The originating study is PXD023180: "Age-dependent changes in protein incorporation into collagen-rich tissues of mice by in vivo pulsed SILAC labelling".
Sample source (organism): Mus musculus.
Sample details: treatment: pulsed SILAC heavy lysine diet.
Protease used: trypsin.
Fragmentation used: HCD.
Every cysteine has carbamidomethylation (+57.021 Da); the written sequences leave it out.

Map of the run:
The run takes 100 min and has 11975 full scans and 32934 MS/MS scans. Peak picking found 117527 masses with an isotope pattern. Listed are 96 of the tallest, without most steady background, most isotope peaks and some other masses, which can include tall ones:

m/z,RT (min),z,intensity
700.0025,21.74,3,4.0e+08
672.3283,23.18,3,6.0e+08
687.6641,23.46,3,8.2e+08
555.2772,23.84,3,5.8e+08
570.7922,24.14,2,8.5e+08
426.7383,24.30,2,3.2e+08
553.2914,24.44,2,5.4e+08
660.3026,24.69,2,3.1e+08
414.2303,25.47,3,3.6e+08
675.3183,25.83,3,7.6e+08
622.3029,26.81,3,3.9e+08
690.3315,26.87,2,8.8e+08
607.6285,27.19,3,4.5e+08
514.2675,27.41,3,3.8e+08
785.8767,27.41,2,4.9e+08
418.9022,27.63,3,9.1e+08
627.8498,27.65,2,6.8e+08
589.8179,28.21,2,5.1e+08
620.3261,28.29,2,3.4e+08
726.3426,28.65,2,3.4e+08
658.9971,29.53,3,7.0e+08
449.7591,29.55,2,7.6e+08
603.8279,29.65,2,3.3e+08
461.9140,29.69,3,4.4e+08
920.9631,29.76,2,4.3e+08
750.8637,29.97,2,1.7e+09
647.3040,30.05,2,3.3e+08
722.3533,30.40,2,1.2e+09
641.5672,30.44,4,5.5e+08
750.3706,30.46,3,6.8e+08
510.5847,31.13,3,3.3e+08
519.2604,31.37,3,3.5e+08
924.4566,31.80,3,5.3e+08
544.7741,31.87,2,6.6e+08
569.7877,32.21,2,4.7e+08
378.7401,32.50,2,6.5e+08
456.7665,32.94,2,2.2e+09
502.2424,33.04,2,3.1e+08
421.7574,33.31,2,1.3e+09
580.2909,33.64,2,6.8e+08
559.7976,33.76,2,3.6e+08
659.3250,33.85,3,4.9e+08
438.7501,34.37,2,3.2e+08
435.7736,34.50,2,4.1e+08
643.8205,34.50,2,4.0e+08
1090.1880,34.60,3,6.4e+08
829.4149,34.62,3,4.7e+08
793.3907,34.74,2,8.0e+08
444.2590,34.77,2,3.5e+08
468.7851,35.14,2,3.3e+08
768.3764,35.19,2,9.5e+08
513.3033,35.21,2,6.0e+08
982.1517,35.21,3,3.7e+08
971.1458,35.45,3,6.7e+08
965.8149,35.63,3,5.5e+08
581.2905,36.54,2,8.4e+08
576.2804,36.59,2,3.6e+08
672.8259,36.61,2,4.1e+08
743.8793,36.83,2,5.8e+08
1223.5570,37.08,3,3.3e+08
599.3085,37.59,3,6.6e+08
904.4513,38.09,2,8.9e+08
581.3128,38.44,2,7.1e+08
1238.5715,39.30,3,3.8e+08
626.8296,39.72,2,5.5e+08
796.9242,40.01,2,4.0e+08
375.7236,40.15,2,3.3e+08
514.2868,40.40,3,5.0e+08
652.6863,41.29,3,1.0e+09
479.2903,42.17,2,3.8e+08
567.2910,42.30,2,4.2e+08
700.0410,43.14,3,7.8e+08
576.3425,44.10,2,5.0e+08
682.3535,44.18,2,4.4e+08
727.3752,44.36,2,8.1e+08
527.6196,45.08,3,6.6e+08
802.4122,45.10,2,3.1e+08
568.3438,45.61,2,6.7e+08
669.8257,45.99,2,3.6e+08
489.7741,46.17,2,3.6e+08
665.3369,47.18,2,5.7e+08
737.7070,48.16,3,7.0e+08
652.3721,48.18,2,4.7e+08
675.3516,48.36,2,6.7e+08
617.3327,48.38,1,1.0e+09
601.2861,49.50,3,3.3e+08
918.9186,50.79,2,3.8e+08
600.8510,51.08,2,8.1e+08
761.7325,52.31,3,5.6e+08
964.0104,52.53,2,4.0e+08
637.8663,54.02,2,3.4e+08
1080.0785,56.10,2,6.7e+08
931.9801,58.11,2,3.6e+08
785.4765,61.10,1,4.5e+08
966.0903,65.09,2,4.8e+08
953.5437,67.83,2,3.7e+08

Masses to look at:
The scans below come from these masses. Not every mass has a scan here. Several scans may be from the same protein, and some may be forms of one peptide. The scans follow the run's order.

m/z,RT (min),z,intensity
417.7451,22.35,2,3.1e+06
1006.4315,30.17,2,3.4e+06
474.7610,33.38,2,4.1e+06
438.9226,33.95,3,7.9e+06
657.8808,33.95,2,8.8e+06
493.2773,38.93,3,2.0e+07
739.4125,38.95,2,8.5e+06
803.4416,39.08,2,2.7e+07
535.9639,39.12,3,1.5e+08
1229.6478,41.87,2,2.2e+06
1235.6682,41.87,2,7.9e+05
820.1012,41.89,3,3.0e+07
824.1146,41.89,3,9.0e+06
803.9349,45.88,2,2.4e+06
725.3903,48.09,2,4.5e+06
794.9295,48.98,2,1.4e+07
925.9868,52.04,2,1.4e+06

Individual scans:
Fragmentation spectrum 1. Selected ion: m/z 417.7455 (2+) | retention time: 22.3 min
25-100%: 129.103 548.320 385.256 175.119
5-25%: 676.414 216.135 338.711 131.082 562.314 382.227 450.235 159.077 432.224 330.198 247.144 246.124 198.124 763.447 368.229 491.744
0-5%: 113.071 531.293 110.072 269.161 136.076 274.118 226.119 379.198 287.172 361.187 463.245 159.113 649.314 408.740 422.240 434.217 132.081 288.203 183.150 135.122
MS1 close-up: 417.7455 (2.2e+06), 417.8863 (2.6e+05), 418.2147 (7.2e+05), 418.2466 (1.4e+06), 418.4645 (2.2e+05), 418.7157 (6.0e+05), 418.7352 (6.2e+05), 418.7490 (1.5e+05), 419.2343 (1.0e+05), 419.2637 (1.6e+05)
Top hit: ASKYPLR [confident]
Protein: Fibronectin (Fn1, P11276)
Assigned peaks: 131.08: a2 | 136.08: imm Y | 159.08: b2 | 175.12: y1 | 198.12: int(SK-H2O) | 216.14: int(SK) | 269.16: b3-H2O | 287.17: b3 | 288.20: y2 | 330.20: y5-NH3++ | 338.71: y5++ | 361.19: int(SKY-H2O) | 368.23: y3-NH3 | 379.20: int(SKY) | 382.23: y6++ | 385.26: y3 | 408.74: precursor-H2O++ | 422.24: a4 | 432.22: b4-H2O | 450.24: b4 | 531.29: y4-NH3 | 548.32: y4 | 676.41: y5 | 763.45: y6

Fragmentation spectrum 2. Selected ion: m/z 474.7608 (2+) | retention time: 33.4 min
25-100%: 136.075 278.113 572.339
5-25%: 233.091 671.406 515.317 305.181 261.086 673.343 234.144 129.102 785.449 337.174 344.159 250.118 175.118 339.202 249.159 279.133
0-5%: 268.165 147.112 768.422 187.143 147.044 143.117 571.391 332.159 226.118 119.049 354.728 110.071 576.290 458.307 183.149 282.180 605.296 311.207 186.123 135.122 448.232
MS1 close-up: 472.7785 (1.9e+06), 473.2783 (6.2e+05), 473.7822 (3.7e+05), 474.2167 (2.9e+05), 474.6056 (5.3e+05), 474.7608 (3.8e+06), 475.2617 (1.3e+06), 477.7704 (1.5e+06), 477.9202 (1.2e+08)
Top hit: YNVGPLASK [confident]
Protein: Fibronectin (Fn1, P11276)
Assigned peaks: 129.10: y1-H2O | 136.08: imm Y | 147.11: y1 | 234.14: y2 | 249.16: y5-H2O++ | 250.12: a2 | 261.09: b2-NH3 | 268.17: int(GPL) | 278.11: b2 | 282.18: int(PLA) | 305.18: y3 | 339.20: int(GPLA) | 515.32: y5 | 572.34: y6 | 671.41: y7 | 768.42: y8-NH3 | 785.45: y8

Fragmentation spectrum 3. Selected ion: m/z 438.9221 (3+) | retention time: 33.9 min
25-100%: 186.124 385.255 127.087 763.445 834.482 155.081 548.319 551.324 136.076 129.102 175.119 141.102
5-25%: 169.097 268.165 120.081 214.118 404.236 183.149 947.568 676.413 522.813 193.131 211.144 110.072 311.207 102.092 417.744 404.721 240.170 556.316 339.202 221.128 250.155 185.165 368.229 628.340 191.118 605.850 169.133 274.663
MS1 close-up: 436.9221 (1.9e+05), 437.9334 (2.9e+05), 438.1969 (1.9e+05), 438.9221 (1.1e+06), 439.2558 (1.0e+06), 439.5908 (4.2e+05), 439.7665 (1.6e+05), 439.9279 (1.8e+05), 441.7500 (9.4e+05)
Relative to scan 1, this peptide measures about 480.27 Da heavier. Shared peaks include scan 1's y1, y3, y4, y5 and y6.
Top hit: NVGPLASKYPLR [confident]
Protein: Fibronectin (Fn1, P11276)
Assigned peaks: 127.09: int(GP-CO) | 136.08: imm Y | 155.08: int(GP) | 175.12: y1 | 183.15: int(PL-CO) | 186.12: a2 | 193.13: y3++ | 211.14: int(PL) | 214.12: b2 | 268.17: int(GPL) | 274.66: y4++ | 339.20: int(GPLA) | 368.23: y3-NH3 | 385.26: y3 | 417.74: y7++ | 522.81: y9++ | 548.32: y4 | 551.32: y10++ | 676.41: y5 | 763.45: y6 | 834.48: y7 | 947.57: y8

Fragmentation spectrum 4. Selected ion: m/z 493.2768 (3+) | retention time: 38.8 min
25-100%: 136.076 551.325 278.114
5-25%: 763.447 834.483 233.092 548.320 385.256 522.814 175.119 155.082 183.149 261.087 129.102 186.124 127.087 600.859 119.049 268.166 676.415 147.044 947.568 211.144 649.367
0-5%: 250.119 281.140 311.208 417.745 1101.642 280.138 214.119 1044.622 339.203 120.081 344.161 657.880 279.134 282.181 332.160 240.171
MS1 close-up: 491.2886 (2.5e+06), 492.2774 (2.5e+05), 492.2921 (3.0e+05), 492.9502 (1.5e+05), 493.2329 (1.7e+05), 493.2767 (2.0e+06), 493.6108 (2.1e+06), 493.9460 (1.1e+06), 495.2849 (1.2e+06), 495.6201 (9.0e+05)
Compared with scan 3, this peptide measures about 163.06 Da heavier. Shared peaks include that scan's y4, y5, y6, y7, y7++, y8, y9++ and y10++.
Top hit: YNVGPLASKYPLR [confident]
Protein: Fibronectin (Fn1, P11276)
Assigned peaks: 127.09: int(GP-CO) | 136.08: imm Y | 155.08: int(GP) | 175.12: y1 | 183.15: int(PL-CO) | 186.12: int(NV-CO) | 211.14: int(PL) | 214.12: int(NV) | 250.12: a2 | 261.09: b2-NH3 | 268.17: int(GPL) | 278.11: b2 | 282.18: int(PLA) | 339.20: int(GPLA) | 385.26: y3 | 417.75: y7++ | 522.81: y9++ | 548.32: y4 | 551.33: y10++ | 600.86: y11++ | 649.37: y12-NH3++ | 657.88: y12++ | 676.42: y5 | 763.45: y6 | 834.48: y7 | 947.57: y8 | 1044.62: y9 | 1101.64: y10

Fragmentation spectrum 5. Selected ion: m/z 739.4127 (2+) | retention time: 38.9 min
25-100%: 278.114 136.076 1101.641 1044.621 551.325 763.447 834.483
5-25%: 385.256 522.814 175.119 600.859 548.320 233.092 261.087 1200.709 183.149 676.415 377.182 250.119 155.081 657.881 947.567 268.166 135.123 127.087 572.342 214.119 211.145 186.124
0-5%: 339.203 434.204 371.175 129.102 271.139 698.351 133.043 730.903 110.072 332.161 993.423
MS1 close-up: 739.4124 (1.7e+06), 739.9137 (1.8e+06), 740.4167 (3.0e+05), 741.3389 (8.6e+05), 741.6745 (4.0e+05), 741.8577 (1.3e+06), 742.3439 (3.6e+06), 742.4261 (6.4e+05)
Same neutral mass as scan 4, at another charge and at about the same time. Recurring here: that scan's y7, y8, y9, y9++, y10, y10++, y11++ and y12++.
Top hit: YNVGPLASKYPLR [confident]
Protein: Fibronectin (Fn1, P11276)
Assigned peaks: 127.09: int(GP-CO) | 136.08: imm Y | 155.08: int(GP) | 175.12: y1 | 183.15: int(PL-CO) | 186.12: int(NV-CO) | 211.15: int(PL) | 214.12: int(NV) | 250.12: a2 | 261.09: b2-NH3 | 268.17: int(GPL) | 271.14: int(NVG) | 278.11: b2 | 339.20: int(GPLA) | 377.18: b3 | 385.26: y3 | 434.20: b4 | 522.81: y9++ | 548.32: y4 | 551.33: y10++ | 600.86: y11++ | 657.88: y12++ | 676.42: y5 | 698.35: b7-NH3 | 730.90: precursor-NH3++ | 763.45: y6 | 834.48: y7 | 947.57: y8 | 1044.62: y9 | 1101.64: y10 | 1200.71: y11

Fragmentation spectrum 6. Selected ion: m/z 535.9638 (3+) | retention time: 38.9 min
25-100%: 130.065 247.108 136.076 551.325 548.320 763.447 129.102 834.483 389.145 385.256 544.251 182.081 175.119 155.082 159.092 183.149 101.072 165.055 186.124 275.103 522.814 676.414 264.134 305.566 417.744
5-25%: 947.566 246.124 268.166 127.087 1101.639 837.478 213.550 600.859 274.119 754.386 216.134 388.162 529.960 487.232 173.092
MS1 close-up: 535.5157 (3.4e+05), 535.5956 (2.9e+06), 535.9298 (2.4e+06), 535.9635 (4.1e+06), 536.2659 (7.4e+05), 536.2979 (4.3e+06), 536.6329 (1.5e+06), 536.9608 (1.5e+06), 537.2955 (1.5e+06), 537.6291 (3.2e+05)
Compared with scan 5, this peptide measures about 128.06 Da heavier. The peaks in common include scan 5's y5, y6, y7, y8, y9++, y10, y10++ and y11++.
Top hit: QYNVGPLASKYPLR [confident]
Protein: Fibronectin (Fn1, P11276)
Assigned peaks: 101.07: a1 | 127.09: int(GP-CO) | 136.08: imm Y | 155.08: int(GP) | 175.12: y1 | 216.13: int(SK) | 264.13: a2 | 268.17: int(GPL) | 274.12: b2-H2O | 275.10: b2-NH3 | 385.26: y3 | 388.16: b3-H2O | 389.15: b3-NH3 | 417.74: y7++ | 487.23: b4-H2O | 522.81: y9++ | 529.96: precursor-H2O+++ | 544.25: b5-H2O | 548.32: y4 | 551.33: y10++ | 600.86: y11++ | 676.41: y5 | 754.39: b7-H2O | 763.45: y6 | 834.48: y7 | 947.57: y8 | 1101.64: y10

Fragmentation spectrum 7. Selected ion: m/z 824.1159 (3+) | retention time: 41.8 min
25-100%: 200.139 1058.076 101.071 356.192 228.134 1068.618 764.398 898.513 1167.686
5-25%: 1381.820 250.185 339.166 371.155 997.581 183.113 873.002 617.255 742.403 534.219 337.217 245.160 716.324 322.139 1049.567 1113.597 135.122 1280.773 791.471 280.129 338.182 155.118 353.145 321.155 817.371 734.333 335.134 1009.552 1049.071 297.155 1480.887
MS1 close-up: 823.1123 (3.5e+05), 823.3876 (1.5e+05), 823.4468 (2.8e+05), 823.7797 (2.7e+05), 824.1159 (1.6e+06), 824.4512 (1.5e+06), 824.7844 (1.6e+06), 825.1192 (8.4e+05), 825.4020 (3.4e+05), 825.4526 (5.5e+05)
Top hit: NLQPGSEYTVTLVAVK[Label:13C(6)]GNQQSPK[Label:13C(6)] [confident]
Protein: Fibronectin (Fn1, P11276)
Assigned peaks: 101.07: imm Q | 135.12: y1-H2O | 200.14: a2 | 228.13: b2 | 250.19: y2 | 337.22: y3 | 338.18: b3-H2O | 339.17: b3-NH3 | 356.19: b3 | 371.16: int(PGSE) | 534.22: int(PGSEY) | 764.40: y7 | 791.47: y15++ | 873.00: y16++ | 898.51: y8 | 997.58: y9 | 1009.55: y19++ | 1049.07: y20-H2O++ | 1049.57: y20-NH3++ | 1058.08: y20++ | 1068.62: y10 | 1113.60: y21-NH3++ | 1167.69: y11 | 1280.77: y12 | 1381.82: y13 | 1480.89: y14

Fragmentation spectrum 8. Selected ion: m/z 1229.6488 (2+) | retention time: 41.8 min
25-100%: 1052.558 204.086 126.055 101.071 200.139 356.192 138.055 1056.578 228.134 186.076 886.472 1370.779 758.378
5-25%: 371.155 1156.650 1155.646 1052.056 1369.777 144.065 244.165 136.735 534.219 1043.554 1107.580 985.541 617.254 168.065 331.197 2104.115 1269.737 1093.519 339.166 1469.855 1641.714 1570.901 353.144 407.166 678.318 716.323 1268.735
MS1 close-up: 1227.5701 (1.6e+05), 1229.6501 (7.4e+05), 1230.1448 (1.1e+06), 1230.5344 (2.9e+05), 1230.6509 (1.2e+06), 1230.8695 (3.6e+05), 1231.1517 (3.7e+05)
Against scan 7, the neutral mass is about 12.04 Da lighter. Recurring here: scan 7's b2 and b3. Shifted by that mass: that scan's y8 to 886.47, y9 to 985.54, y10 to 1056.58, y11 to 1155.65, y12 to 1268.74.
Top hit: NLQPGSEYTVTLVAVKGNQQSPK [confident]
Protein: Fibronectin (Fn1, P11276)
Assigned peaks: 101.07: imm Q | 200.14: a2 | 228.13: b2 | 244.17: y2 | 331.20: y3 | 339.17: b3-NH3 | 356.19: b3 | 371.16: int(PGSE) | 534.22: int(PGSEY) | 758.38: y7 | 886.47: y8 | 985.54: y9 | 1052.06: y20++ | 1056.58: y10 | 1107.58: y21-NH3++ | 1155.65: y11 | 1156.65: y11 isotope | 1268.74: y12 | 1269.74: y12 isotope | 1369.78: y13

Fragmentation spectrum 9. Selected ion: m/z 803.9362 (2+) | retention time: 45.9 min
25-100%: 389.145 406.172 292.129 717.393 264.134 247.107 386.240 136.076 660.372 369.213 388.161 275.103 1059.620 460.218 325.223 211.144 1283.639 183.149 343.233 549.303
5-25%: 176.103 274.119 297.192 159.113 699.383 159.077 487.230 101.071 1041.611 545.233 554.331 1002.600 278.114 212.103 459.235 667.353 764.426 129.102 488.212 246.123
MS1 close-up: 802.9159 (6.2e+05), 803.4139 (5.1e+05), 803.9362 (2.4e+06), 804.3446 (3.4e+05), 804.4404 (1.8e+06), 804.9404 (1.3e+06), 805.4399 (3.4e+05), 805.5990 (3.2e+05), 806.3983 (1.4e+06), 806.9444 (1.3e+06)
Top hit: QYNVGPLASKYPLR[Deamidated] [possible]
Protein: Fibronectin (Fn1, P11276), if the peptide is right
Assigned peaks: 101.07: a1 | 136.08: imm Y | 159.08: y1-NH3 | 176.10: y1 | 183.15: int(PL-CO) | 211.14: int(PL) | 264.13: a2 | 274.12: b2-H2O | 275.10: b2-NH3 | 278.11: int(YN) | 292.13: b2 | 369.21: y3-NH3 | 386.24: y3 | 388.16: b3-H2O | 389.15: b3-NH3 | 406.17: b3 | 487.23: b4-H2O | 488.21: b4-NH3 | 545.23: b5-NH3 | 549.30: y4 | 660.37: y5-NH3 | 764.43: y6

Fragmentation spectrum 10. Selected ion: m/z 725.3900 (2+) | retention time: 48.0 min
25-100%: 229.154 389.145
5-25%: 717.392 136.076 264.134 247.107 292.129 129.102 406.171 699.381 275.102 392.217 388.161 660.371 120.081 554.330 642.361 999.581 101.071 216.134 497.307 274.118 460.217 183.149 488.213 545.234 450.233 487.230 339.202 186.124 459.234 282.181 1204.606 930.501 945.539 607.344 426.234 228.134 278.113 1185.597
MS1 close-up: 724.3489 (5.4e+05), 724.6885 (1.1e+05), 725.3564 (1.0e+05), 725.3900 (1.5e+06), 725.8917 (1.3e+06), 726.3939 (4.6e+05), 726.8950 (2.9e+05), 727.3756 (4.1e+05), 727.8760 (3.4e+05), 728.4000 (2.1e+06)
Against scan 6, this peptide measures about 156.10 Da lighter. Shifted by that mass: scan 6's y3 to 229.15 (y2 here), y4 to 392.22 (y3 here), y6 to 607.34 (y5 here), y10 to 945.54 (y9 here).
Top hit: QYNVGPLASKYPL [confident]
Protein: Fibronectin (Fn1, P11276)
Assigned peaks: 101.07: a1 | 136.08: imm Y | 216.13: int(SK) | 229.15: y2 | 264.13: a2 | 274.12: b2-H2O | 275.10: b2-NH3 | 278.11: int(YN) | 282.18: int(PLA) | 292.13: b2 | 339.20: int(GPLA) | 388.16: b3-H2O | 389.15: b3-NH3 | 392.22: y3 | 406.17: b3 | 450.23: int(ASKY) | 487.23: b4-H2O | 488.21: b4-NH3 | 497.31: int(PLASK) | 545.23: b5-NH3 | 607.34: y5 | 660.37: y6-H2O | 945.54: y9 | 1204.61: b11-NH3

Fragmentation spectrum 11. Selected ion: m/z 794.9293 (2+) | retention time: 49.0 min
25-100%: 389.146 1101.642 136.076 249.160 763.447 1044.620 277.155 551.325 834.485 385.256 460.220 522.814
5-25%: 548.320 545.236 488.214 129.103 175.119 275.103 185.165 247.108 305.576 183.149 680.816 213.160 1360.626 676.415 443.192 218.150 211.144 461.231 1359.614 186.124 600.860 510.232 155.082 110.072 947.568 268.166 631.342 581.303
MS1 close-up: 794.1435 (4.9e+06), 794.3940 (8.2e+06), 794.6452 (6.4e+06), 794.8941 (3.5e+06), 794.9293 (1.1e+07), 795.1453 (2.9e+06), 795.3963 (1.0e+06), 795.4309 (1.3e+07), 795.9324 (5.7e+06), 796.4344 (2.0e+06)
Against scan 6, this peptide measures about 17.03 Da lighter. Recurring here: that scan's y5, y6, y7, y8, y9++, y10, y10++ and y11++.
Top hit: [Gln->pyro-Glu]-QYNVGPLASKYPLR [confident]
Protein: Fibronectin (Fn1, P11276)
Assigned peaks: 136.08: imm Y | 155.08: int(GP) | 175.12: y1 | 183.15: int(PL-CO) | 211.14: int(PL) | 247.11: a2 | 268.17: int(GPL) | 275.10: b2 | 385.26: y3 | 389.15: b3 | 460.22: a4 | 488.21: b4 | 522.81: y9++ | 545.24: b5 | 548.32: y4 | 551.33: y10++ | 600.86: y11++ | 676.42: y5 | 763.45: y6 | 834.49: y7 | 947.57: y8 | 1044.62: y9 | 1101.64: y10

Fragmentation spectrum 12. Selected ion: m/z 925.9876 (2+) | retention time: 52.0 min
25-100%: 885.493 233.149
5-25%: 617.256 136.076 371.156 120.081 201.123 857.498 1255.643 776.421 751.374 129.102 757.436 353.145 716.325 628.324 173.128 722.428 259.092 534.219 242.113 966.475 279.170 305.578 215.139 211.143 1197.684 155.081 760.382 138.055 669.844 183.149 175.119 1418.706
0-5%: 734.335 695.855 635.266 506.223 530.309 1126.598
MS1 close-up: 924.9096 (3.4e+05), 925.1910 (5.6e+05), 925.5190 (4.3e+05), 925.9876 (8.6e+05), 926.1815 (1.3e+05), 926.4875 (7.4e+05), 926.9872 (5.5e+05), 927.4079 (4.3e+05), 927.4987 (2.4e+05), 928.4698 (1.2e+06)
Top hit: YPLRNLQPGSEYTVTL [confident]
Protein: Fibronectin (Fn1, P11276)
Assigned peaks: 136.08: imm Y | 155.08: int(PG) | 173.13: int(TV-CO) | 183.15: int(PL-CO) | 201.12: int(TV) | 211.14: int(PL) | 215.14: y2-H2O | 233.15: y2 | 242.11: int(PGS) | 371.16: int(PGSE) | 530.31: b4 | 534.22: int(PGSEY) | 628.32: b11++ | 635.27: int(PGSEYT) | 722.43: int(PLRNLQ) | 751.37: b13-H2O++ | 757.44: b6 | 760.38: b13++ | 857.50: a7 | 885.49: b7 | 966.48: y9 | 1126.60: b10 | 1255.64: b11 | 1418.71: b12

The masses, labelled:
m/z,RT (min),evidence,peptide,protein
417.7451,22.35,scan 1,ASKYPLR,Fn1
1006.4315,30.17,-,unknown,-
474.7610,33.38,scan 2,YNVGPLASK,Fn1
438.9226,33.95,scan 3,NVGPLASKYPLR,Fn1
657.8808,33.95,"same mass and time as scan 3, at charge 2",NVGPLASKYPLR,Fn1
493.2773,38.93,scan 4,YNVGPLASKYPLR,Fn1
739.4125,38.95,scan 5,YNVGPLASKYPLR,Fn1
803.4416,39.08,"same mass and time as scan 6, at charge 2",QYNVGPLASKYPLR,Fn1
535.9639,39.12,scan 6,QYNVGPLASKYPLR,Fn1
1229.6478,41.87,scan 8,NLQPGSEYTVTLVAVKGNQQSPK,Fn1
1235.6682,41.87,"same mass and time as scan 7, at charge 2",NLQPGSEYTVTLVAVK[Label:13C(6)]GNQQSPK[Label:13C(6)],Fn1
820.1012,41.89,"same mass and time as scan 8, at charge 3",NLQPGSEYTVTLVAVKGNQQSPK,Fn1
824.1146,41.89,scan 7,NLQPGSEYTVTLVAVK[Label:13C(6)]GNQQSPK[Label:13C(6)],Fn1
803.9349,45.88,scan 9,QYNVGPLASKYPLR[Deamidated] (only a guess),"Fn1, if the peptide is right"
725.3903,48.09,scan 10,QYNVGPLASKYPL,Fn1
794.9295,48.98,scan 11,[Gln->pyro-Glu]-QYNVGPLASKYPLR,Fn1
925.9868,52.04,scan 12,YPLRNLQPGSEYTVTL,Fn1

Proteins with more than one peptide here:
- Scans 1, 2, 3, 4, 5, 6, 7, 8, 10, 11 and 12: 8 peptides of Fibronectin (Fn1, P11276). These scans cover residues 1040-1076 of its 2477 residues. Scan 9 may belong here too.